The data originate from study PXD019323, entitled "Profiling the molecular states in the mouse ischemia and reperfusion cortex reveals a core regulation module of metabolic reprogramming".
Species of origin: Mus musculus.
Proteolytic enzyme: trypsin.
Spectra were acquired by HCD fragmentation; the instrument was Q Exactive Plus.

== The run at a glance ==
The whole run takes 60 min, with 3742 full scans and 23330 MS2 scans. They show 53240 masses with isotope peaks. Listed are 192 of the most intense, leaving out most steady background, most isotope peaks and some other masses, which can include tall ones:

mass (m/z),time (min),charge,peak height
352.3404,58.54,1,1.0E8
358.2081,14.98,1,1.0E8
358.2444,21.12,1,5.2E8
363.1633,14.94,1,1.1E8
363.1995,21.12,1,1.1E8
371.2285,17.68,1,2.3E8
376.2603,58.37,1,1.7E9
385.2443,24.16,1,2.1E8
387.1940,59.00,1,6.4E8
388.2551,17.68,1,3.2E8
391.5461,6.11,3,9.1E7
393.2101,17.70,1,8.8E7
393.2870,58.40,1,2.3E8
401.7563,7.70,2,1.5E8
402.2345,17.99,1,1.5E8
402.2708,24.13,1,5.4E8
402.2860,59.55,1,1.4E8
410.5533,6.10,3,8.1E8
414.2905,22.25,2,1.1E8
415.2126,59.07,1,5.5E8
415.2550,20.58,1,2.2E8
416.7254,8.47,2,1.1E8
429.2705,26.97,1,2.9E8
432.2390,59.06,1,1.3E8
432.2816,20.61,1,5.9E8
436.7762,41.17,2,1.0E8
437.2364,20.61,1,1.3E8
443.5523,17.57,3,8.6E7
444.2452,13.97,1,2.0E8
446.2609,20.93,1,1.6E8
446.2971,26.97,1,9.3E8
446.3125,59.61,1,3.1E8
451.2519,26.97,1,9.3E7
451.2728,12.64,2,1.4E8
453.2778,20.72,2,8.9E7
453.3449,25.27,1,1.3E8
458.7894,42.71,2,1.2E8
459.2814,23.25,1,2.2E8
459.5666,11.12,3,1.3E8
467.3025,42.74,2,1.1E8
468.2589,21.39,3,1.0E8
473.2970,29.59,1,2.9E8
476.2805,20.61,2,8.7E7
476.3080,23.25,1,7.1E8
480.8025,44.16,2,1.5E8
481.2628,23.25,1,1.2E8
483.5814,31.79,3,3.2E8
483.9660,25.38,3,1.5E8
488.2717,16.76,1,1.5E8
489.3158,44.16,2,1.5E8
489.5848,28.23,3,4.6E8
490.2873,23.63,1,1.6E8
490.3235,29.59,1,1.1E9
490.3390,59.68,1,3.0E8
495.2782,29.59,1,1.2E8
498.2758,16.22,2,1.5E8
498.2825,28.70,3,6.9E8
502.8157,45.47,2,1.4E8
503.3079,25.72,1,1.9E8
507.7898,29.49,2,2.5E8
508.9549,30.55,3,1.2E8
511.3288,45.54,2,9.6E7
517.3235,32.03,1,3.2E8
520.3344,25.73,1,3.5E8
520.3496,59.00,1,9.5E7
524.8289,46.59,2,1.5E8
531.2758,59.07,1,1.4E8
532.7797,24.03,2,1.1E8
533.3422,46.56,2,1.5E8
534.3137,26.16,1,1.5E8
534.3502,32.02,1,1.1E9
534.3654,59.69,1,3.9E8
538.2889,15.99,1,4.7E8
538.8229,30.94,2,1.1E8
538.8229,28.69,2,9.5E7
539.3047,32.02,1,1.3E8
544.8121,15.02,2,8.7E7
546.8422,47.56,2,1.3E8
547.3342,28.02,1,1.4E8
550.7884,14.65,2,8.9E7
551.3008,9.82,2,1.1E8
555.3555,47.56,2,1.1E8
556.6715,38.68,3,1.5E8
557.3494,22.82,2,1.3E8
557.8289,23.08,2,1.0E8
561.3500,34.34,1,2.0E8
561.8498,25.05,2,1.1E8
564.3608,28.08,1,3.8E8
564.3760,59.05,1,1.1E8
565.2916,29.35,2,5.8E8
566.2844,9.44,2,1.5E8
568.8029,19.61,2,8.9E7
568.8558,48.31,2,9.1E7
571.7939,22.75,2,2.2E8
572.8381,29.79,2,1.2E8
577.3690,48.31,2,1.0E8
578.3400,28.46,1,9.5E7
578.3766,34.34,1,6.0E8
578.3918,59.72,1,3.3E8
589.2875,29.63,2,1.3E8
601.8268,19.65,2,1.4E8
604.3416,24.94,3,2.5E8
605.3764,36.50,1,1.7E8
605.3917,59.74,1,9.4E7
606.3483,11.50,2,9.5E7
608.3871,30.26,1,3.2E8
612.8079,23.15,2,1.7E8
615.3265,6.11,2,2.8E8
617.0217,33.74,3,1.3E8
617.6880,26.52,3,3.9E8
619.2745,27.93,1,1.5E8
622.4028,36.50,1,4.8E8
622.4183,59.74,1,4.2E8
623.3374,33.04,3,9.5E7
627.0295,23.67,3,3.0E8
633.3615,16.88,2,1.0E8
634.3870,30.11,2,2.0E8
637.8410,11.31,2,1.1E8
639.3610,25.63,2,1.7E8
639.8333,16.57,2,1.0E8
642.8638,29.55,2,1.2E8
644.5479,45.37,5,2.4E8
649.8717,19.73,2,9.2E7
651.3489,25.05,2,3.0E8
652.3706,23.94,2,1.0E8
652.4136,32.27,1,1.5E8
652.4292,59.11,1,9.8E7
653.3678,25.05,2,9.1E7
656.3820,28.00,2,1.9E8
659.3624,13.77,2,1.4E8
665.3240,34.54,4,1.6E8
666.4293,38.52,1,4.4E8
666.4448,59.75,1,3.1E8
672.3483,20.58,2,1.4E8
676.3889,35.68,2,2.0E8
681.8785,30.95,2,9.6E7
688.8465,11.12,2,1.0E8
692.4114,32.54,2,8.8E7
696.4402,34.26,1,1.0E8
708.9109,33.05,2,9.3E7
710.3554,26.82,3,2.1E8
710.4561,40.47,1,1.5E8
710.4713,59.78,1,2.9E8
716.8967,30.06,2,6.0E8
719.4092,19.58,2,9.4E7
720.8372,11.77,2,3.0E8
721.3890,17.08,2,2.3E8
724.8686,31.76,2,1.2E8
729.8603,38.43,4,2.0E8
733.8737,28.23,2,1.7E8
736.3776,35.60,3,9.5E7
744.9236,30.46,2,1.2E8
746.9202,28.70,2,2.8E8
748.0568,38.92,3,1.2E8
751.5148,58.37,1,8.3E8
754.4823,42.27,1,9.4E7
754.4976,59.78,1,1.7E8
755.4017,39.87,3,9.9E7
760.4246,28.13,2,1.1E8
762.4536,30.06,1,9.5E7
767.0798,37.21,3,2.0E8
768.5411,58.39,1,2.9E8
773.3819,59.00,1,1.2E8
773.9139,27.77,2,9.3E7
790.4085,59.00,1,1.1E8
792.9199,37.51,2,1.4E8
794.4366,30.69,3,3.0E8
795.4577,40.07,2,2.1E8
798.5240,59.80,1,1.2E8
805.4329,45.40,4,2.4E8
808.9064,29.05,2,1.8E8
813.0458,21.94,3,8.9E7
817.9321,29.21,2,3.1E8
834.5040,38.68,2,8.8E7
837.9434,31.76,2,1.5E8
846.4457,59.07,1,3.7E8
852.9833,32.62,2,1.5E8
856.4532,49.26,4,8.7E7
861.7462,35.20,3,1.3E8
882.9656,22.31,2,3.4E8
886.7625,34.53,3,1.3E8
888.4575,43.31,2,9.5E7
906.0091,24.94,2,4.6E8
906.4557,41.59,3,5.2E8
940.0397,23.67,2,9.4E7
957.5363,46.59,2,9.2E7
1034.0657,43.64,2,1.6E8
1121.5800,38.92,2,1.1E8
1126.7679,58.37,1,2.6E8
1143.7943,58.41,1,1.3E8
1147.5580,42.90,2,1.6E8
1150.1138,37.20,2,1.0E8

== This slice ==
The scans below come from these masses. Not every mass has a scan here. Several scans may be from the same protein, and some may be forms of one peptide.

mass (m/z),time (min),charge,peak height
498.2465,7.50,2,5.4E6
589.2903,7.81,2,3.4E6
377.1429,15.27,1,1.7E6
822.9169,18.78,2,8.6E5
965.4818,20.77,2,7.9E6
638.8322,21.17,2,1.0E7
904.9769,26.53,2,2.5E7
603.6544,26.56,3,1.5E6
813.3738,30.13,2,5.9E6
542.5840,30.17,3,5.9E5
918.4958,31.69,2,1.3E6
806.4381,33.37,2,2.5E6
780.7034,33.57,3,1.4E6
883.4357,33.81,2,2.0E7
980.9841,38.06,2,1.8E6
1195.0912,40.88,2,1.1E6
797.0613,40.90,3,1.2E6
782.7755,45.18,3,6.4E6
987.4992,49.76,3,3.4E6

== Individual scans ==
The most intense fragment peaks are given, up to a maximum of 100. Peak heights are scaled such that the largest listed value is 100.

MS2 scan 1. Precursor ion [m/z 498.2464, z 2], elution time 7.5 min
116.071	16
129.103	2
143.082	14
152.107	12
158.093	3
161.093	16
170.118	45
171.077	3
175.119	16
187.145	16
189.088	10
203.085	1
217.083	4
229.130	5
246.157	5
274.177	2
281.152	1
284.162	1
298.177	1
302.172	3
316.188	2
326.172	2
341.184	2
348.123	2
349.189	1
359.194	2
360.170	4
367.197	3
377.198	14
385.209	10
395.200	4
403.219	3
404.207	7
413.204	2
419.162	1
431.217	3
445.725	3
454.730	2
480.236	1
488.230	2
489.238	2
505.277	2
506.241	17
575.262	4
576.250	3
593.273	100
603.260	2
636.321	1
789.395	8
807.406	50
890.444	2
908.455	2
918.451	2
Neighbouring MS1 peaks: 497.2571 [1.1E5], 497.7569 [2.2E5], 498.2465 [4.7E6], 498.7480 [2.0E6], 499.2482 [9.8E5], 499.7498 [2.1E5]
Assignment: STK[+86.0368]SEMAR - good, 90%
Source protein: Neurofilament light polypeptide (Nefl, P08551)
Annotation: y1-NH3 at 158.093, a2 at 161.093, b2-H2O at 171.077, y1 at 175.119, b2 at 189.088, int. MA at 203.085, int. SE at 217.083, y2-NH3 at 229.130, y2 at 246.157, int. K[+86.0368]S-CO at 274.177, int. K[+86.0368]S-H2O at 284.162, int. TK[+86.0368]-H2O at 298.177, int. K[+86.0368]S at 302.172, int. TK[+86.0368] at 316.188, int. SEM at 348.123, y3-NH3 at 360.170, y3 at 377.198, b3-H2O at 385.209, y6-H2O^2 at 395.200, b3 at 403.219, y6^2 at 404.207, int. K[+86.0368]SE-H2O at 413.204, int. SEMA at 419.162, int. K[+86.0368]SE at 431.217, y7-H2O^2 at 445.725, y7^2 at 454.730, y4-H2O at 488.230, precursor-H2O^2 at 489.238, y4 at 506.241, y5-H2O at 575.262, y5-NH3 at 576.250, y5 at 593.273, y6-H2O at 789.395, y6 at 807.406, y7-H2O at 890.444, y7 at 908.455

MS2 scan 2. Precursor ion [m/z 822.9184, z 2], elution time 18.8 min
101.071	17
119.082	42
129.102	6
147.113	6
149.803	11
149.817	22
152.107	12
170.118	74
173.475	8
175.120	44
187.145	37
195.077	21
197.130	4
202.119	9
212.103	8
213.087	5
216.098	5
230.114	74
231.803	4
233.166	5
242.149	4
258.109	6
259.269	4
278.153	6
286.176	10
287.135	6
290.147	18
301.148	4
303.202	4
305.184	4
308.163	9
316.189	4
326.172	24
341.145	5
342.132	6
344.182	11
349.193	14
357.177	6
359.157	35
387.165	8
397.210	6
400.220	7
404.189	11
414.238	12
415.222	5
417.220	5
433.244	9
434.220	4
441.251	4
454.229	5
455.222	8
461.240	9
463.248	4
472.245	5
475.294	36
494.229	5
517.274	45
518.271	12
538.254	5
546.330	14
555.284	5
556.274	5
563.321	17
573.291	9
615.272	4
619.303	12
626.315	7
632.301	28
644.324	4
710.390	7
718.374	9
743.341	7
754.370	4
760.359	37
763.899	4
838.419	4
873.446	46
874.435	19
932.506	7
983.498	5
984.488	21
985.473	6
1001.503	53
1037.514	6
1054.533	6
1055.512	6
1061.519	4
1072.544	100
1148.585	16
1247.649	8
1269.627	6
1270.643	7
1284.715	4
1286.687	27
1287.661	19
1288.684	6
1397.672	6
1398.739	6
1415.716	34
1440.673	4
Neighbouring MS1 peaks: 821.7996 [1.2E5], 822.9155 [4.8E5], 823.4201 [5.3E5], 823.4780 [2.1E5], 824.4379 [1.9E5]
Assignment: TQEK[+86.0368]AQLQDLNDR - good, 90%
Source protein: Neurofilament light polypeptide (Nefl, P08551)
Annotation: imm Q at 101.071, y1 at 175.120, a2 at 202.119, b2-H2O at 212.103, b2-NH3 at 213.087, b2 at 230.114, int. QL at 242.149, int. QE at 258.109, int. K[+86.0368]A at 286.176, y2 at 290.147, int. EK[+86.0368]-CO at 316.189, int. EK[+86.0368]-H2O at 326.172, b3-H2O at 341.145, b3-NH3 at 342.132, int. EK[+86.0368] at 344.182, int. LQD at 357.177, b3 at 359.157, y3-NH3 at 387.165, int. EK[+86.0368]A-H2O at 397.210, y3 at 404.189, int. K[+86.0368]AQ at 414.238, int. EK[+86.0368]A at 415.222, y4 at 517.274, b4-H2O at 555.284, b9-NH3^2 at 556.274, b4 at 573.291, y5-NH3 at 615.272, b5-H2O at 626.315, y5 at 632.301, b5 at 644.324, b6-H2O at 754.370, y6 at 760.359, y7 at 873.446, y8-H2O at 983.498, y8 at 1001.503, y9-H2O at 1054.533, y9-NH3 at 1055.512, y9 at 1072.544, y11 at 1415.716

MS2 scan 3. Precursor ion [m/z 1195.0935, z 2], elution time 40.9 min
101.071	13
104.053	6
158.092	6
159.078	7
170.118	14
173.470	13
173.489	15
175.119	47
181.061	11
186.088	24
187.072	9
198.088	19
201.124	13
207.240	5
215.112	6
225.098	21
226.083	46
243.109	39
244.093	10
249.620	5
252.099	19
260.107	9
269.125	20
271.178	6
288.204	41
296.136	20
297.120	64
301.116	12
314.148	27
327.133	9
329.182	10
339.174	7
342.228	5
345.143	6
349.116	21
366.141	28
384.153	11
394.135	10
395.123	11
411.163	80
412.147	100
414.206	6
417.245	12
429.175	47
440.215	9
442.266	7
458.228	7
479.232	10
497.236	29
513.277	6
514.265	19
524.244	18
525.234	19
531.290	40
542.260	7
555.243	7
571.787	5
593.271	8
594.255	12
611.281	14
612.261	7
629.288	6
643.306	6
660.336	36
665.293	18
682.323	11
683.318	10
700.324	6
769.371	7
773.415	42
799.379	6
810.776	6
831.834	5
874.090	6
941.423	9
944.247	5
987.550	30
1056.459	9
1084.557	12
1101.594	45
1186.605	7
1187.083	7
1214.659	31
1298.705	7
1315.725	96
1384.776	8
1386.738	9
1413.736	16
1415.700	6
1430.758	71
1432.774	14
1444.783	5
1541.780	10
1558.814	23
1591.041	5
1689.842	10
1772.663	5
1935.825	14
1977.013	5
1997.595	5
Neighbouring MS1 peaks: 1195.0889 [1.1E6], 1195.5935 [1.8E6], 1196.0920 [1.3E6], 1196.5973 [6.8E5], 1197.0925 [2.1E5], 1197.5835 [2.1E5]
Assignment: QNADISAMQDTINK[+86.0368]LENELR - good, 90%
Source protein: Neurofilament light polypeptide (Nefl, P08551)
Annotation: a1 at 101.071, imm M at 104.053, y1-NH3 at 158.092, int. SA at 159.078, y1 at 175.119, int. NA at 186.088, int. AD at 187.072, int. IS at 201.124, a2 at 215.112, b2-H2O at 225.098, b2-NH3 at 226.083, b2 at 243.109, int. QD at 244.093, int. MQ at 260.107, y2-NH3 at 271.178, y2 at 288.204, b3-H2O at 296.136, b3-NH3 at 297.120, int. NAD at 301.116, b3 at 314.148, int. QDT-H2O at 327.133, int. NK[+86.0368] at 329.182, int. QDT at 345.143, b4-H2O at 411.163, b4-NH3 at 412.147, y3 at 417.245, b4 at 429.175, int. INK[+86.0368] at 442.266, int. QDTI at 458.228, y4-H2O at 513.277, y4-NH3 at 514.265, b5-H2O at 524.244, b5-NH3 at 525.234, y4 at 531.290, b5 at 542.260, b6-H2O at 611.281, b6-NH3 at 612.261, b6 at 629.288, y5-NH3 at 643.306, y5 at 660.336, b7-H2O at 682.323, b7 at 700.324, y6 at 773.415, b9-H2O at 941.423, y7 at 987.550, b10-H2O at 1056.459, y8-NH3 at 1084.557, y8 at 1101.594, y9 at 1214.659, y10-NH3 at 1298.705, y10 at 1315.725, y11-NH3 at 1413.736, y11 at 1430.758, y12-NH3 at 1541.780, y12 at 1558.814, y13 at 1689.842

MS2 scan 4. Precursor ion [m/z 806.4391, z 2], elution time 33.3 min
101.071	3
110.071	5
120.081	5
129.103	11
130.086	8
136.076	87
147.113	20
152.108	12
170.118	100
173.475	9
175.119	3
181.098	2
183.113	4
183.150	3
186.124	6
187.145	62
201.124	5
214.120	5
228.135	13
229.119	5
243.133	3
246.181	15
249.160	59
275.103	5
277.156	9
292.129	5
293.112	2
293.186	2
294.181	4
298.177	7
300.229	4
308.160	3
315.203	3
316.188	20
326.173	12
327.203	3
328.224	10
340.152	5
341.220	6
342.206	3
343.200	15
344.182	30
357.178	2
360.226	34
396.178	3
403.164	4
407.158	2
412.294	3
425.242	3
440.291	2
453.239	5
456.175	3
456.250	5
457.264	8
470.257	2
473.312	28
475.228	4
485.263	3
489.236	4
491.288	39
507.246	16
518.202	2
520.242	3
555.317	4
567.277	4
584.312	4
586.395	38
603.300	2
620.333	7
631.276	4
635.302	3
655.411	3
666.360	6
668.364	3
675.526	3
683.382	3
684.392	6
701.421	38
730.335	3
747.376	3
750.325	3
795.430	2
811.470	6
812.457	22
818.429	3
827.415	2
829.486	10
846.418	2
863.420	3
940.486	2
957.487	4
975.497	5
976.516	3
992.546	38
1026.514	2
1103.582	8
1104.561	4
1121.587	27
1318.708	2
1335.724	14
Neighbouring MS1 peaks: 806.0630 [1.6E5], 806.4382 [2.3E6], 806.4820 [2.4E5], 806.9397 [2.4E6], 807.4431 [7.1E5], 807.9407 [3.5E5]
Assignment: YLK[+86.0368]EYQDLLNVK - good, 90%
Source protein: Neurofilament light polypeptide (Nefl, P08551)
Annotation: imm Q at 101.071, y1-H2O at 129.103, y1-NH3 at 130.086, imm Y at 136.076, y1 at 147.113, int. NV-CO at 186.124, int. DL-CO at 201.124, int. NV at 214.120, int. LN at 228.135, int. DL at 229.119, y2 at 246.181, a2 at 249.160, b2 at 277.156, int. YQ at 292.129, int. LK[+86.0368]-CO at 300.229, int. K[+86.0368]E-CO at 316.188, int. K[+86.0368]E-H2O at 326.173, int. LNV at 327.203, int. LK[+86.0368] at 328.224, int. LLN at 341.220, y6-H2O^2 at 342.206, y3-NH3 at 343.200, int. K[+86.0368]E at 344.182, int. QDL at 357.178, y3 at 360.226, int. YQD at 407.158, int. LLNV at 440.291, int. DLLN at 456.250, int. LK[+86.0368]E at 457.264, y4 at 473.312, int. K[+86.0368]EY-H2O at 489.236, b3 at 491.288, int. K[+86.0368]EY at 507.246, int. YQDL at 520.242, y5 at 586.395, b4-NH3 at 603.300, b4 at 620.333, int. K[+86.0368]EYQ at 635.302, y10^2 at 668.364, y6-NH3 at 684.392, y6 at 701.421, y7-H2O at 811.470, y7-NH3 at 812.457, y7 at 829.486, y8 at 992.546, y9-H2O at 1103.582, y9-NH3 at 1104.561, y9 at 1121.587, y10 at 1335.724

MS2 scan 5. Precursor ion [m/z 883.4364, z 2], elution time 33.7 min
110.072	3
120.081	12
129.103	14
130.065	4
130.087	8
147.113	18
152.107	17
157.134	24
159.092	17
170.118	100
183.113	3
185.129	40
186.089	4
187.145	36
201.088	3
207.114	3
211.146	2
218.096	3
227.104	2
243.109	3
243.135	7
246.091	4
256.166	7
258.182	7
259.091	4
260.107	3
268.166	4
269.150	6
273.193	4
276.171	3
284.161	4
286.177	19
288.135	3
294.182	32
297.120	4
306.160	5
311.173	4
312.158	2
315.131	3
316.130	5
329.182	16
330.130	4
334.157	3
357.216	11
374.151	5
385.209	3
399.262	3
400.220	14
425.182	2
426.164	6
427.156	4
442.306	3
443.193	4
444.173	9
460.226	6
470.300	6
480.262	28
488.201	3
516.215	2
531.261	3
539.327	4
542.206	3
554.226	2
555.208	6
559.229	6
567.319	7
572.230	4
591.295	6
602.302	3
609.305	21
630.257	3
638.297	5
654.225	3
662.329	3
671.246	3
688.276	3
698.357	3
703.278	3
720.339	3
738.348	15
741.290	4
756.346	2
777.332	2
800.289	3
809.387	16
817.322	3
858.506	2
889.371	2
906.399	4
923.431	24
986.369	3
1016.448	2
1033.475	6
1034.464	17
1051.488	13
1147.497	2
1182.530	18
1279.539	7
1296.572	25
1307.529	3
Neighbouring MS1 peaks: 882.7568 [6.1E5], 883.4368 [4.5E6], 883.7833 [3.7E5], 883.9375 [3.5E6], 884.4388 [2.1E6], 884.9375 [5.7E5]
Assignment: LAAK[+86.0368]NMQNAEEWFK - good, 90%
Source protein: Neurofilament light polypeptide (Nefl, P08551)
Annotation: imm F at 120.081, y1-H2O at 129.103, y1-NH3 at 130.087, y1 at 147.113, a2 at 157.134, imm W at 159.092, b2 at 185.129, int. NA at 186.089, int. AE at 201.088, int. NM-CO at 218.096, int. QN at 243.109, int. NM at 246.091, b3 at 256.166, int. AK[+86.0368]-CO at 258.182, int. EE at 259.091, int. MQ at 260.107, y2-H2O at 276.171, int. AK[+86.0368] at 286.177, int. EW-CO at 288.135, y2 at 294.182, int. NAE-H2O at 297.120, int. WF-CO at 306.160, int. NAE at 315.131, int. EW at 316.130, int. K[+86.0368]N at 329.182, int. AEE at 330.130, int. WF at 334.157, int. AAK[+86.0368] at 357.216, int. NMQ at 374.151, int. AK[+86.0368]N at 400.220, a4 at 442.306, int. QNAE at 443.193, int. NAEE at 444.173, int. K[+86.0368]NM at 460.226, b4 at 470.300, y3 at 480.262, int. AEEW at 516.215, int. AK[+86.0368]NM at 531.261, b5-NH3 at 567.319, y4-H2O at 591.295, y4 at 609.305, b6-NH3 at 698.357, y5-H2O at 720.339, y5 at 738.348, y6 at 809.387, y7-NH3 at 906.399, y7 at 923.431, y8-H2O at 1033.475, y8-NH3 at 1034.464, y8 at 1051.488, y9 at 1182.530, y10-NH3 at 1279.539, y10 at 1296.572

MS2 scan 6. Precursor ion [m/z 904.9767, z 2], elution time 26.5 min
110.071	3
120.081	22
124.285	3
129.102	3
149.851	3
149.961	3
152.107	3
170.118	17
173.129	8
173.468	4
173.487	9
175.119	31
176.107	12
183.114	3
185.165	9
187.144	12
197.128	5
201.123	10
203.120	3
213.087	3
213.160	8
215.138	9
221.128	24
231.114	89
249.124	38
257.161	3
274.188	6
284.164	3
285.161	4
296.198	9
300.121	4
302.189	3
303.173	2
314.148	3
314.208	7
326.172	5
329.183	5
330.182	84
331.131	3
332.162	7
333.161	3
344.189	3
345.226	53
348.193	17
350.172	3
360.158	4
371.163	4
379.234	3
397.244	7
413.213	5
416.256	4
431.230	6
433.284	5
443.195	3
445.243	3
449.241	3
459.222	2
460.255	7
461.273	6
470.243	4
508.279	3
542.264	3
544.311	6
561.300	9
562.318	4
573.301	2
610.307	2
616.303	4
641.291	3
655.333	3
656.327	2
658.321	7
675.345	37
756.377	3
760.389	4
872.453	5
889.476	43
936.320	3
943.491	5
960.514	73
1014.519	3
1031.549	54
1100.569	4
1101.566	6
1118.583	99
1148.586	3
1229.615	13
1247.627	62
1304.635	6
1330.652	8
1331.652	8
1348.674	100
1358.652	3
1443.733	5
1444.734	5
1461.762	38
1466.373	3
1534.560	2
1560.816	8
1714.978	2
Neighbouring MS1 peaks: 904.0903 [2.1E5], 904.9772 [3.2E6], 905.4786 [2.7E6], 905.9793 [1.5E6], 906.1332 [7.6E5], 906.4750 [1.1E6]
Assignment: FTVLTESAAK[+86.0368]NTDAVR - good, 90%
Source protein: Neurofilament light polypeptide (Nefl, P08551)
Annotation: imm F at 120.081, int. TV-CO at 173.129, y1 at 175.119, int. TV-H2O at 183.114, int. VL-CO at 185.165, int. LT-CO at 187.144, int. LT-H2O at 197.128, int. TV at 201.123, int. VL at 213.160, int. LT at 215.138, a2 at 221.128, b2-H2O at 231.114, b2 at 249.124, y2-NH3 at 257.161, y2 at 274.188, int. TVL-H2O at 296.198, int. TVL at 314.208, int. K[+86.0368]N at 329.183, b3-H2O at 330.182, y3 at 345.226, b3 at 348.193, a4 at 433.284, y4 at 460.255, b4 at 461.273, b5-H2O at 544.311, y5 at 561.300, y6-NH3 at 658.321, y6 at 675.345, b7-H2O at 760.389, y7-NH3 at 872.453, y7 at 889.476, y8-NH3 at 943.491, y8 at 960.514, y9-NH3 at 1014.519, y9 at 1031.549, y10-H2O at 1100.569, y10-NH3 at 1101.566, y10 at 1118.583, y11-H2O at 1229.615, y11 at 1247.627, y12-H2O at 1330.652, y12-NH3 at 1331.652, y12 at 1348.674, y13-NH3 at 1444.734, y13 at 1461.762, y14 at 1560.816

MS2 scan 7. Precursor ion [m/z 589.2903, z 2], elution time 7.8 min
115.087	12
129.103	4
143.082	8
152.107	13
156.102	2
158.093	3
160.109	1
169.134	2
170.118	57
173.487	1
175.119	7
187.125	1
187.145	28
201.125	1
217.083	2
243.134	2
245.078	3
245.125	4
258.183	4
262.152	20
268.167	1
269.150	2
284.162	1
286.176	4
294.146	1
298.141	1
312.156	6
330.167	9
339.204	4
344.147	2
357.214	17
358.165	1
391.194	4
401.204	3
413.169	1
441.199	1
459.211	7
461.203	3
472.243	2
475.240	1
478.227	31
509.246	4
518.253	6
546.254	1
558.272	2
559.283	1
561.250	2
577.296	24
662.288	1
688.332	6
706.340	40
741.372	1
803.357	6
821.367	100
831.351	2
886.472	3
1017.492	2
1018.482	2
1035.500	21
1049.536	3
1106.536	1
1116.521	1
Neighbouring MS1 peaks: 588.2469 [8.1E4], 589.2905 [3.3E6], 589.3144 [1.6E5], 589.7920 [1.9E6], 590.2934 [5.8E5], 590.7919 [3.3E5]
Assignment: AAK[+86.0368]DEVSESR - good, 90%
Source protein: Neurofilament light polypeptide (Nefl, P08551)
Annotation: a2 at 115.087, b2 at 143.082, y1-NH3 at 158.093, y1 at 175.119, int. SE at 217.083, int. DE at 245.078, y2-NH3 at 245.125, int. AK[+86.0368]-CO at 258.183, y2 at 262.152, int. AK[+86.0368] at 286.176, int. K[+86.0368]D at 330.167, b3-H2O at 339.204, int. DEV at 344.147, b3 at 357.214, y3 at 391.194, int. AK[+86.0368]D at 401.204, int. K[+86.0368]DE-H2O at 441.199, int. K[+86.0368]DE at 459.211, y4-NH3 at 461.203, b4 at 472.243, y4 at 478.227, y8-H2O^2 at 509.246, y8^2 at 518.253, y5-H2O at 559.283, y5 at 577.296, y6-H2O at 688.332, y6 at 706.340, y7-H2O at 803.357, y7 at 821.367, y8-H2O at 1017.492, y8 at 1035.500, y9 at 1106.536

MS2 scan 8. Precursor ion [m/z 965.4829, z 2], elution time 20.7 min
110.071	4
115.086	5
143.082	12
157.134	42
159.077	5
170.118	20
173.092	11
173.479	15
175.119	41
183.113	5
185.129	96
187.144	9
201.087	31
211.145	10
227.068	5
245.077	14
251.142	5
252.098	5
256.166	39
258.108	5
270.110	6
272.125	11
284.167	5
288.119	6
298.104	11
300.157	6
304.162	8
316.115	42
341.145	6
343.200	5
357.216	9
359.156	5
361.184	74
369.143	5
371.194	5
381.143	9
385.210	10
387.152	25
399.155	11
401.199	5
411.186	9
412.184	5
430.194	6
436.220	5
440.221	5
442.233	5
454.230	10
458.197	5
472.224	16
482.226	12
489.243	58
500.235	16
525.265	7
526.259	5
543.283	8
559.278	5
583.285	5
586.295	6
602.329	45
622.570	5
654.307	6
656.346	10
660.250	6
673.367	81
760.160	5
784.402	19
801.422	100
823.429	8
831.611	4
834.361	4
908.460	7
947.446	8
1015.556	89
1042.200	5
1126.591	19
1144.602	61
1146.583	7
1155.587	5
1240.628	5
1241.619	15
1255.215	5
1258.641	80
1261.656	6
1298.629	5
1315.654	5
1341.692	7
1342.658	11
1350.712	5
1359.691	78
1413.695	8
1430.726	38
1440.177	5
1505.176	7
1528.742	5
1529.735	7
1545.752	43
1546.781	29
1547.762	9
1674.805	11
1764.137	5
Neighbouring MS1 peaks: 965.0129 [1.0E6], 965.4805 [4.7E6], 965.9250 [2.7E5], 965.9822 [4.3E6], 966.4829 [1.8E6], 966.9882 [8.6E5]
Assignment: LAAEDATNEK[+86.0368]QALQGER - good, 90%
Source protein: Neurofilament light polypeptide (Nefl, P08551)
Annotation: int. AA-CO at 115.086, int. AA at 143.082, a2 at 157.134, int. AT at 173.092, y1 at 175.119, b2 at 185.129, int. AE at 201.087, int. ED-H2O at 227.068, int. ED at 245.077, b3 at 256.166, int. DAT-H2O at 270.110, int. AAE at 272.125, int. DAT at 288.119, int. AED-H2O at 298.104, y2 at 304.162, int. AED at 316.115, int. K[+86.0368]Q at 343.200, a4 at 357.216, y3 at 361.184, b4 at 385.210, int. AAED at 387.152, b5-H2O at 482.226, y4 at 489.243, b5 at 500.235, int. EK[+86.0368]QA at 543.283, int. TNEK[+86.0368] at 559.278, y5 at 602.329, b7-H2O at 654.307, y6 at 673.367, y7-NH3 at 784.402, y7 at 801.422, y8 at 1015.556, y9-H2O at 1126.591, y9 at 1144.602, y10-H2O at 1240.628, y10-NH3 at 1241.619, y10 at 1258.641, y11-NH3 at 1342.658, y11 at 1359.691, y12-NH3 at 1413.695, y12 at 1430.726, y13-NH3 at 1528.742, y13-NH3 M+1 at 1529.735, y13 at 1545.752, y14 at 1674.805

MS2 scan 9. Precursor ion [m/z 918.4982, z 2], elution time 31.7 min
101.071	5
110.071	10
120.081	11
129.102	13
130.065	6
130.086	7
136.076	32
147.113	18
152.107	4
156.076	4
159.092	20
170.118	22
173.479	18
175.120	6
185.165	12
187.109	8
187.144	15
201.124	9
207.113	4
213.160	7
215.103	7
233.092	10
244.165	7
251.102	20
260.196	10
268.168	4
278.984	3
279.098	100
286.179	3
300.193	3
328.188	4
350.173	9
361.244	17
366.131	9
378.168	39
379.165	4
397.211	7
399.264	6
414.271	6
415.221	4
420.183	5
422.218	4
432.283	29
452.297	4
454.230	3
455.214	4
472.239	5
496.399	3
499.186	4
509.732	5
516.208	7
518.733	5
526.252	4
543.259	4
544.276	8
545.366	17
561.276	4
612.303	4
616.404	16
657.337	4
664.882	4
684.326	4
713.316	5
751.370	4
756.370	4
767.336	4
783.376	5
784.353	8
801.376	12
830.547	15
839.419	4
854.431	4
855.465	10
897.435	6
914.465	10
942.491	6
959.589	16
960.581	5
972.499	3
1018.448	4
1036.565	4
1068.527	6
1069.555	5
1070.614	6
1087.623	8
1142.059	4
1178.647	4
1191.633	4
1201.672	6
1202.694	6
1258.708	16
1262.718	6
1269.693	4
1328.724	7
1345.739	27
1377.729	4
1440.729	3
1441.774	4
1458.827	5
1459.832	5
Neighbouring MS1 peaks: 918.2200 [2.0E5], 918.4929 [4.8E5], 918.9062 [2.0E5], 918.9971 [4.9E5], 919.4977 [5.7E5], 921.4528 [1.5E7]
Assignment: YDVLSGNQEK[+86.0368]AIATLK - good, 90%
Source protein: Synaptic vesicle 2-related protein (Svop, Q8BFT9)
Annotation: imm Q at 101.071, y1-H2O at 129.102, y1-NH3 at 130.086, imm Y at 136.076, y1 at 147.113, int. VL-CO at 185.165, int. DV-CO at 187.109, int. LS at 201.124, int. VL at 213.160, int. DV at 215.103, a2 at 251.102, y2 at 260.196, b2 at 279.098, int. K[+86.0368]A at 286.179, int. VLS at 300.193, int. DVL at 328.188, a3 at 350.173, y3 at 361.244, b3 at 378.168, int. EK[+86.0368]A-H2O at 397.211, int. K[+86.0368]AI at 399.264, y4-H2O at 414.271, int. EK[+86.0368]A at 415.221, y4 at 432.283, int. QEK[+86.0368]-H2O at 454.230, int. QEK[+86.0368] at 472.239, y5 at 545.366, y6 at 616.404, y7 at 830.547, y8 at 959.589, y9-NH3 at 1070.614, y9 at 1087.623, y10 at 1201.672, y11 at 1258.708, y12-NH3 at 1328.724, y12 at 1345.739, y13-NH3 at 1441.774, y13 at 1458.827, y13 M+1 at 1459.832

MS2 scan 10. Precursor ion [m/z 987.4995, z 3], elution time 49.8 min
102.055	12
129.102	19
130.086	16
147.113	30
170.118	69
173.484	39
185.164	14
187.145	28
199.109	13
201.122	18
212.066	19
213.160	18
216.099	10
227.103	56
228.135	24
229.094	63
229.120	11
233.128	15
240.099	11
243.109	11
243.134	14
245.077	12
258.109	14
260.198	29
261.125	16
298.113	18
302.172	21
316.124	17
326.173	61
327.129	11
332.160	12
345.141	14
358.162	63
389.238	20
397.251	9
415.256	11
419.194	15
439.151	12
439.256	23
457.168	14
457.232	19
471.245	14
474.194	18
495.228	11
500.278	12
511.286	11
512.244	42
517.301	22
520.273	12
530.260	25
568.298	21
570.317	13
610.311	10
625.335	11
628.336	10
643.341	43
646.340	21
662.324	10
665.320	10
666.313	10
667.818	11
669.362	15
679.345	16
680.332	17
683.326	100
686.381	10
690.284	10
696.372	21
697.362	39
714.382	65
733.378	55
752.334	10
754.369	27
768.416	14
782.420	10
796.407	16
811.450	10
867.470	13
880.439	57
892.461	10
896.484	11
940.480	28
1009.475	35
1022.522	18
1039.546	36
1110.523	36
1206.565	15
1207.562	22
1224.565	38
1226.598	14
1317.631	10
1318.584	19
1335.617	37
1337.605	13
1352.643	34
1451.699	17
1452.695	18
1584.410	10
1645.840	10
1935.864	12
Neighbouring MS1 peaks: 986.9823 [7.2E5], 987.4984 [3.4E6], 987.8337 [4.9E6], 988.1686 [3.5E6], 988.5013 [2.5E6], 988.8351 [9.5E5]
Assignment: NNSK[+86.0368]LAPEVLEDLVQNTEFSEQELK - good, 90%
Source protein: Hippocalcin-like protein 4 (Hpcal4, Q8BGZ1)
Annotation: imm E at 102.055, y1-H2O at 129.102, y1-NH3 at 130.086, y1 at 147.113, int. VL-CO at 185.164, int. PE-CO at 199.109, int. EV-CO at 201.122, b2-NH3 at 212.066, int. VL at 213.160, int. NT at 216.099, int. PE at 227.103, int. VQ at 228.135, b2 at 229.094, int. EV at 229.120, int. EQ-H2O at 240.099, int. QN at 243.109, int. LE at 243.134, int. ED at 245.077, int. EQ at 258.109, y2 at 260.198, b3-H2O at 298.113, int. SK[+86.0368] at 302.172, b3 at 316.124, int. PEV at 326.173, int. NTE-H2O at 327.129, int. NTE at 345.141, int. LED at 358.162, y3 at 389.238, int. SK[+86.0368]L at 415.256, int. PEVL at 439.256, int. VLED at 457.232, int. EVLE at 471.245, y4-NH3 at 500.278, b4-H2O at 512.244, y4 at 517.301, b9^2 at 520.273, b4 at 530.260, b10-NH3^2 at 568.298, b5-H2O at 625.335, y5-H2O at 628.336, b5 at 643.341, y5 at 646.340, y11-H2O^2 at 667.818, int. PEVLED at 683.326, a6 at 686.381, b6-H2O at 696.372, b6-NH3 at 697.362, b6 at 714.382, y6 at 733.378, b14-NH3^2 at 796.407, y7 at 880.439, b8 at 940.480, y8 at 1009.475, b9-NH3 at 1022.522, b9 at 1039.546, y9 at 1110.523, y10-H2O at 1206.565, y10-NH3 at 1207.562, y10 at 1224.565, y11-NH3 at 1335.617, y11 at 1352.643, y12 at 1451.699, y12 M+1 at 1452.695

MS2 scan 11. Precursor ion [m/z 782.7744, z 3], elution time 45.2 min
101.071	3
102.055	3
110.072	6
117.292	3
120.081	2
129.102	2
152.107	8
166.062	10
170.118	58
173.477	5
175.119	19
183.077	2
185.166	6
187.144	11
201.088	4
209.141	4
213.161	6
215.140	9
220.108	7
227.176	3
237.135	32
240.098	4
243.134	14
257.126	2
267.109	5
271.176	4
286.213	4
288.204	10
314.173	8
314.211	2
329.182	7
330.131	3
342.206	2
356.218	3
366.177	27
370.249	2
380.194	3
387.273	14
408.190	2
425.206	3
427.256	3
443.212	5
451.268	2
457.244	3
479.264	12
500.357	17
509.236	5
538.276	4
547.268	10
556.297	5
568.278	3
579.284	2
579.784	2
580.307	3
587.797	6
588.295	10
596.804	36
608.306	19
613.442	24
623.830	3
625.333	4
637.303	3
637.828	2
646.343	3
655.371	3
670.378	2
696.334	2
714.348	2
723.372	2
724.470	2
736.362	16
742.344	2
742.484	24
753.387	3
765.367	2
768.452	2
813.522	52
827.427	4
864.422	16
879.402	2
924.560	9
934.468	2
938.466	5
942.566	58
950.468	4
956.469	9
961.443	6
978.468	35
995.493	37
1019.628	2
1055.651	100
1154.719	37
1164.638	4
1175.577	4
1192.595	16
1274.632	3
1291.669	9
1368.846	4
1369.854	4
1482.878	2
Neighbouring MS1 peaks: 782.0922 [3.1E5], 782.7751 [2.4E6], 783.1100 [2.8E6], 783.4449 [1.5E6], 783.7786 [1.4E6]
Assignment: VHELEQQNK[+86.0368]VLEAELLVLR - good, 90%
Source protein: Neurofilament light polypeptide (Nefl, P08551)
Annotation: imm Q at 101.071, imm E at 102.055, imm H at 110.072, y1 at 175.119, int. EA-H2O at 183.077, int. VL-CO at 185.166, int. EA at 201.088, a2 at 209.141, int. VL at 213.161, int. EL-CO at 215.140, int. LL at 227.176, b2 at 237.135, int. EL at 243.134, int. QQ at 257.126, int. HE at 267.109, y2-NH3 at 271.176, int. K[+86.0368]V-CO at 286.213, y2 at 288.204, int. LEA at 314.173, int. K[+86.0368]V at 314.211, int. NK[+86.0368] at 329.182, int. EAE at 330.131, int. VLE at 342.206, int. ELL at 356.218, b3 at 366.177, y3-NH3 at 370.249, int. HEL at 380.194, y3 at 387.273, int. AELL at 427.256, int. LEAE at 443.212, a4 at 451.268, int. QNK[+86.0368] at 457.244, b4 at 479.264, y4 at 500.357, int. HELE at 509.236, a5 at 580.307, b9-H2O^2 at 587.797, b9-NH3^2 at 588.295, b9^2 at 596.804, b5 at 608.306, y5 at 613.442, b10-NH3^2 at 637.828, b10^2 at 646.343, y6-H2O at 724.470, b6 at 736.362, y6 at 742.484, y7 at 813.522, b7 at 864.422, y8-H2O at 924.560, y8 at 942.566, a8 at 950.468, b8-NH3 at 961.443, b8 at 978.468, y9 at 1055.651, y10 at 1154.719, b9-NH3 at 1175.577, b9 at 1192.595, b10-NH3 at 1274.632, b10 at 1291.669, y11 at 1368.846, y11 M+1 at 1369.854

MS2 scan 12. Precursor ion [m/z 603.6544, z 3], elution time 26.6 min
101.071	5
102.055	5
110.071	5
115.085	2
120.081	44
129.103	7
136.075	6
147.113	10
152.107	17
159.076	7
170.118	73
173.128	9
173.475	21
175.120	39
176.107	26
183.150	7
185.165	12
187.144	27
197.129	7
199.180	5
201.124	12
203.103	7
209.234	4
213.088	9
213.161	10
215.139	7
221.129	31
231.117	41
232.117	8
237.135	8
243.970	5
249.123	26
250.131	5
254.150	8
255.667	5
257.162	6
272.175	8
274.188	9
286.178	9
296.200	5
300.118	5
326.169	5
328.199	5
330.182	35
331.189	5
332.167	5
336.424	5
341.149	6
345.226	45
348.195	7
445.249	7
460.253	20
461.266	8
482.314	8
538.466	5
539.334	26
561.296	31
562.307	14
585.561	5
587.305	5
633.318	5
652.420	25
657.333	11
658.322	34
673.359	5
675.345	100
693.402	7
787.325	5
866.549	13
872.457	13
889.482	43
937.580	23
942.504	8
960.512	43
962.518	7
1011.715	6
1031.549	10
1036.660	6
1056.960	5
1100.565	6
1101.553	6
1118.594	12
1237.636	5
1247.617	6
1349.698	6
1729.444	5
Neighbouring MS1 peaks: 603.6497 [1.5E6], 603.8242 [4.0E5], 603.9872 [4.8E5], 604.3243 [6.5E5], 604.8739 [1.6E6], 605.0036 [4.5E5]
Same neutral mass as scan 6, at another charge and at about the same time. The peaks in common include that scan's y4, y5, y6, y7, y8, y9, y10 and y11.
Assignment: FTVLTESAAK[+86.0368]NTDAVR - good, 90%
Source protein: Neurofilament light polypeptide (Nefl, P08551)
Annotation: imm E at 102.055, imm F at 120.081, int. SA at 159.076, int. TV-CO at 173.128, y1 at 175.120, int. VL-CO at 185.165, int. LT-CO at 187.144, int. LT-H2O at 197.129, int. TV at 201.124, int. VL at 213.161, int. LT at 215.139, a2 at 221.129, b2-H2O at 231.117, b2-H2O M+1 at 232.117, b2 at 249.123, y2-NH3 at 257.162, y2 at 274.188, int. AK[+86.0368] at 286.178, y3-NH3 at 328.199, b3-H2O at 330.182, y3 at 345.226, b3 at 348.195, y7^2 at 445.249, y4 at 460.253, y5 at 561.296, y6-H2O at 657.333, y6-NH3 at 658.322, b6-H2O at 673.359, y6 at 675.345, y7-NH3 at 872.457, y7 at 889.482, y8-H2O at 942.504, y8 at 960.512, y9 at 1031.549, y10-H2O at 1100.565, y10-NH3 at 1101.553, y10 at 1118.594, y11 at 1247.617, b12 at 1349.698

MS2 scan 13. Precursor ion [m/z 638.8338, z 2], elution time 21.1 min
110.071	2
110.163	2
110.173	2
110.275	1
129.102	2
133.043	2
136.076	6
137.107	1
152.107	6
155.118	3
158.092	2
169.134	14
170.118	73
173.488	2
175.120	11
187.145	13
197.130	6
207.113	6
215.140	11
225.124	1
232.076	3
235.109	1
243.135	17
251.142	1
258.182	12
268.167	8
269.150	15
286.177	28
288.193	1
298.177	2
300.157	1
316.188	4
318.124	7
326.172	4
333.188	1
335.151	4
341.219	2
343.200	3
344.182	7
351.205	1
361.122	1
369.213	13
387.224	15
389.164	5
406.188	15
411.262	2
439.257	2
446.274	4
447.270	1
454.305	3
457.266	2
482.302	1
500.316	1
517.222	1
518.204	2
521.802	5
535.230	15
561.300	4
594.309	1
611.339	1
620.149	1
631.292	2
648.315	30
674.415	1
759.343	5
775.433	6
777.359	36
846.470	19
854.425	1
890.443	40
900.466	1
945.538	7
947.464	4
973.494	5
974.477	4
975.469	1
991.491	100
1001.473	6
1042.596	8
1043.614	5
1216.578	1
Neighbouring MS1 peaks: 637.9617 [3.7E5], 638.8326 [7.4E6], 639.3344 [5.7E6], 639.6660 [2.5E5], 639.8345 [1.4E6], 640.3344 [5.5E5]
Assignment: AK[+86.0368]TLEIEAC[+57.0215]R - good, 90%
Source protein: Neurofilament light polypeptide (Nefl, P08551)
Annotation: imm C(cam) at 133.043, y1-NH3 at 158.092, y1 at 175.120, int. TL-CO at 187.145, int. TL-H2O at 197.130, int. TL at 215.140, int. LE-H2O at 225.124, int. AC[+57.0215] at 232.076, int. LE at 243.135, a2 at 258.182, b2-H2O at 268.167, b2-NH3 at 269.150, b2 at 286.177, int. K[+86.0368]T-CO at 288.193, int. K[+86.0368]T-H2O at 298.177, int. K[+86.0368]T at 316.188, y2-NH3 at 318.124, int. TLE-H2O at 326.172, y2 at 335.151, int. TLE at 344.182, int. EAC[+57.0215] at 361.122, b3-H2O at 369.213, b3 at 387.224, y3-NH3 at 389.164, y3 at 406.188, int. TLEI at 457.266, b4-H2O at 482.302, y4-H2O at 517.222, y4-NH3 at 518.204, y4 at 535.230, y9-H2O^2 at 594.309, b5-H2O at 611.339, y5-NH3 at 631.292, y5 at 648.315, y6-H2O at 759.343, y6 at 777.359, y7 at 890.443, y8 at 991.491

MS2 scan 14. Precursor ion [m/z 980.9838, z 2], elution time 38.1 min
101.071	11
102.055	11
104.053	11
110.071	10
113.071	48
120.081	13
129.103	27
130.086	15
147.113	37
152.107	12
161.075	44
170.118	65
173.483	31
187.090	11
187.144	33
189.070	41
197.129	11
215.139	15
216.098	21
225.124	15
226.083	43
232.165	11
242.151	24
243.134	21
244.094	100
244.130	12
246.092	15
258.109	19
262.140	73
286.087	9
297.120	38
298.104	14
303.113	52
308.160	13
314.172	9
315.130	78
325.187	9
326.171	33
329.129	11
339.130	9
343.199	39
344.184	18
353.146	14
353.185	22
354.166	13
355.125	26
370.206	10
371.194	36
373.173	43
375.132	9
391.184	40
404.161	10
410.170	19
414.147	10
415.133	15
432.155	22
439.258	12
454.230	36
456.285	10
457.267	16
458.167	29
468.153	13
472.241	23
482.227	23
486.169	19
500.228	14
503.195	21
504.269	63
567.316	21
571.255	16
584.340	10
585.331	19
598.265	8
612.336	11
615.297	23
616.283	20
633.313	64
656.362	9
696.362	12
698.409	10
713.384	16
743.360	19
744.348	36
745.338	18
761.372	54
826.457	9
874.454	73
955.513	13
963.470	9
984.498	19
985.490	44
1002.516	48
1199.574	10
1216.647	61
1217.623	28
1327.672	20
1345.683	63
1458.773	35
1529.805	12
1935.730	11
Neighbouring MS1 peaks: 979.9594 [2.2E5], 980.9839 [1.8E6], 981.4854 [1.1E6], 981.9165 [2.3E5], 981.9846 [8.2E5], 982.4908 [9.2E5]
Assignment: GMNEALEK[+86.0368]QLQELEDK - good, 90%
Source protein: Neurofilament light polypeptide (Nefl, P08551)
Annotation: imm Q at 101.071, imm E at 102.055, imm M at 104.053, y1-H2O at 129.103, y1-NH3 at 130.086, y1 at 147.113, a2 at 161.075, b2 at 189.070, int. LE-CO at 215.139, int. NE-CO at 216.098, int. LE-H2O at 225.124, int. NE-H2O at 226.083, int. QL at 242.151, int. LE at 243.134, int. NE at 244.094, y2-H2O at 244.130, int. MN at 246.092, int. QE at 258.109, y2 at 262.140, b3-NH3 at 286.087, int. NEA-H2O at 297.120, b3 at 303.113, int. EAL at 314.172, int. NEA at 315.130, int. EK[+86.0368]-H2O at 326.171, int. K[+86.0368]Q at 343.199, int. EK[+86.0368] at 344.184, int. LQE-H2O at 353.185, int. LQE at 371.194, y3-H2O at 373.173, int. MNE at 375.132, y3 at 391.184, a4 at 404.161, b4-H2O at 414.147, b4-NH3 at 415.133, b4 at 432.155, int. LEK[+86.0368]-H2O at 439.258, int. EK[+86.0368]Q-H2O at 454.230, int. K[+86.0368]QL at 456.285, int. LEK[+86.0368] at 457.267, int. EK[+86.0368]Q at 472.241, b5-NH3 at 486.169, b5 at 503.195, y4 at 504.269, int. K[+86.0368]QLQ at 584.340, int. LEK[+86.0368]Q at 585.331, b6-H2O at 598.265, y5-H2O at 615.297, b6 at 616.283, y5 at 633.313, y6-H2O at 743.360, y6-NH3 at 744.348, y6 at 761.372, y7 at 874.454, y8-H2O at 984.498, y8-NH3 at 985.490, y8 at 1002.516, y9 at 1216.647, y10-H2O at 1327.672, y10 at 1345.683, y11 at 1458.773, y12 at 1529.805

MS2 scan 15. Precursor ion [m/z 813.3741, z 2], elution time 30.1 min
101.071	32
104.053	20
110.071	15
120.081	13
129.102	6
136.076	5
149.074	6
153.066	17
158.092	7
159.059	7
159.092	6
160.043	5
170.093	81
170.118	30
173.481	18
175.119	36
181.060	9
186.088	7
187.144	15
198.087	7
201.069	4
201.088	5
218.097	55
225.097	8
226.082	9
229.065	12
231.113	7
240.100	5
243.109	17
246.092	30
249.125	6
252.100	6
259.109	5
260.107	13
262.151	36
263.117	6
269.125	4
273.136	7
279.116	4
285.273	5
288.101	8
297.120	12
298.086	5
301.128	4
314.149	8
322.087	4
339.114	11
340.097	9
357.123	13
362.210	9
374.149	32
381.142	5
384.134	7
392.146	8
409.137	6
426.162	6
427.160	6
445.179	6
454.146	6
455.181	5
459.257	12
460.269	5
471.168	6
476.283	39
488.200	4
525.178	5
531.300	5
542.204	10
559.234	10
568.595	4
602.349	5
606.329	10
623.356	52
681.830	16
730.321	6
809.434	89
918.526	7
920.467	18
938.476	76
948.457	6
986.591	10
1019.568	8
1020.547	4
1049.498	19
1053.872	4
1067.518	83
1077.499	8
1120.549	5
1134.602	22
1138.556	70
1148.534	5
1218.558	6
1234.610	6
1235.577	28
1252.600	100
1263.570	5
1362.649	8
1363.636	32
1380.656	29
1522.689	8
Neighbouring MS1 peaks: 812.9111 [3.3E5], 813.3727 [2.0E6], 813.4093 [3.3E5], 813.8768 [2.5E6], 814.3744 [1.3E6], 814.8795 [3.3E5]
Assignment: NMQNAEEWFK[+86.0368]SR - good, 90%
Source protein: Neurofilament light polypeptide (Nefl, P08551)
Annotation: imm Q at 101.071, imm M at 104.053, imm F at 120.081, y1-NH3 at 158.092, imm W at 159.092, y1 at 175.119, int. NA at 186.088, int. AE at 201.088, a2 at 218.097, b2-NH3 at 229.065, int. QN at 243.109, b2 at 246.092, int. MQ at 260.107, y2 at 262.151, int. QNA at 314.149, b3-NH3 at 357.123, int. FK[+86.0368] at 362.210, b3 at 374.149, y3-NH3 at 459.257, b4-NH3 at 471.168, y3 at 476.283, b4 at 488.200, b5-NH3 at 542.204, b5 at 559.234, y4-NH3 at 606.329, y4 at 623.356, y10-H2O^2 at 681.830, y5 at 809.434, y6-H2O at 920.467, y6 at 938.476, y7-H2O at 1049.498, y7 at 1067.518, y8-H2O at 1120.549, y8 at 1138.556, y9-NH3 at 1235.577, y9 at 1252.600, y10-H2O at 1362.649, y10-NH3 at 1363.636, y10 at 1380.656

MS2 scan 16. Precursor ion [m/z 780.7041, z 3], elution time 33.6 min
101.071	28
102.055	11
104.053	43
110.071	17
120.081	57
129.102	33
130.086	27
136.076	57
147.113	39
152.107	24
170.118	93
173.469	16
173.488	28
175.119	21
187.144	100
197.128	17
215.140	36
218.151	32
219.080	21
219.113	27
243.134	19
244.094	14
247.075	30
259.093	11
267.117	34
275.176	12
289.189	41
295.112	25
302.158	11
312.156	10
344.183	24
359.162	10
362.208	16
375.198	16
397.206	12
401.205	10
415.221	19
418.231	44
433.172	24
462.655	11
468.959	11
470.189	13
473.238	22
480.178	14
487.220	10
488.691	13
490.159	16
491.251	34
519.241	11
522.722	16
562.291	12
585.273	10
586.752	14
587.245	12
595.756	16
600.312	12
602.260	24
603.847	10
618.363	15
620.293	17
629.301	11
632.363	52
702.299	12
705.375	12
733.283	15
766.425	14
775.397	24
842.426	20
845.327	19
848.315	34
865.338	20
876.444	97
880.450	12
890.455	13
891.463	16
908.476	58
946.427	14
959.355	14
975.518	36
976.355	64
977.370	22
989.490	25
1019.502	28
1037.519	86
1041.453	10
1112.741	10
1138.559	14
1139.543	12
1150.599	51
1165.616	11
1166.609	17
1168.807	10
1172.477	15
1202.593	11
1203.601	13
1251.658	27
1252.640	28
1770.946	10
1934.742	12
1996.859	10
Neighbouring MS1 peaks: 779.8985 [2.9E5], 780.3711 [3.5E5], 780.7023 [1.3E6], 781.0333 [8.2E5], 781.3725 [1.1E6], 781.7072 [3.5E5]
Assignment: MDQDKDDQITLEEFK[+86.0368]EAAK - good, 90%
Source protein: Hippocalcin-like protein 4 (Hpcal4, Q8BGZ1)
Annotation: imm Q at 101.071, imm E at 102.055, imm M at 104.053, imm F at 120.081, y1-H2O at 129.102, y1-NH3 at 130.086, y1 at 147.113, y2 at 218.151, a2 at 219.080, b2 at 247.075, y3 at 289.189, int. TLE at 344.183, y4-NH3 at 401.205, int. K[+86.0368]EA at 415.221, y4 at 418.231, int. EFK[+86.0368]-H2O at 473.238, b8-NH3^2 at 480.178, int. DQDK at 487.220, b8^2 at 488.691, b4 at 490.159, int. EFK[+86.0368] at 491.251, int. FK[+86.0368]EA at 562.291, b10-H2O^2 at 586.752, b10-NH3^2 at 587.245, b10^2 at 595.756, int. EEFK[+86.0368] at 620.293, y5 at 632.363, b6 at 733.283, b7 at 848.315, y7-H2O at 890.455, y7-NH3 at 891.463, y7 at 908.476, b8-NH3 at 959.355, b8 at 976.355, y8-H2O at 1019.502, y8 at 1037.519, y9 at 1150.599, b10-H2O at 1172.477, y10 at 1251.658

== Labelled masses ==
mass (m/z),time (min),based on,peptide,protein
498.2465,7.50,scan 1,STK[+86.0368]SEMAR,Nefl
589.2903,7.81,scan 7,AAK[+86.0368]DEVSESR,Nefl
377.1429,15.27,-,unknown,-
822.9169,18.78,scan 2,TQEK[+86.0368]AQLQDLNDR,Nefl
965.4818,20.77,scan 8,LAAEDATNEK[+86.0368]QALQGER,Nefl
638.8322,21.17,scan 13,AK[+86.0368]TLEIEAC[+57.0215]R,Nefl
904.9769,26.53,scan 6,FTVLTESAAK[+86.0368]NTDAVR,Nefl
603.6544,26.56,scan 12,FTVLTESAAK[+86.0368]NTDAVR,Nefl
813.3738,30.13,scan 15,NMQNAEEWFK[+86.0368]SR,Nefl
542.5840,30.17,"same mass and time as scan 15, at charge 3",NMQNAEEWFK[+86.0368]SR,Nefl
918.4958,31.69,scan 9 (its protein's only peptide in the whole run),YDVLSGNQEK[+86.0368]AIATLK,Svop (rests on one peptide)
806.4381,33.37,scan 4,YLK[+86.0368]EYQDLLNVK,Nefl
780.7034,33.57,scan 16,MDQDKDDQITLEEFK[+86.0368]EAAK,Hpcal4
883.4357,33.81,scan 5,LAAK[+86.0368]NMQNAEEWFK,Nefl
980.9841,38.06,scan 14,GMNEALEK[+86.0368]QLQELEDK,Nefl
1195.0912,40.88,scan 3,QNADISAMQDTINK[+86.0368]LENELR,Nefl
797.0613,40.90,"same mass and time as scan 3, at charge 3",QNADISAMQDTINK[+86.0368]LENELR,Nefl
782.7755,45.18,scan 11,VHELEQQNK[+86.0368]VLEAELLVLR,Nefl
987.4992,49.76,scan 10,NNSK[+86.0368]LAPEVLEDLVQNTEFSEQELK,Hpcal4

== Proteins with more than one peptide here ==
- Scans 1, 2, 3, 4, 5, 6, 7, 8, 11, 12, 13, 14 and 15: 12 peptides of Neurofilament light polypeptide (Nefl, P08551). These scans cover residues 88-100, 108-126, 148-164, 269-310 and 315-380 of its 543 residues.
- Scans 10 and 16: 2 peptides of Hippocalcin-like protein 4 (Hpcal4, Q8BGZ1). These scans cover residues 4-28 and 158-176 of its 191 residues.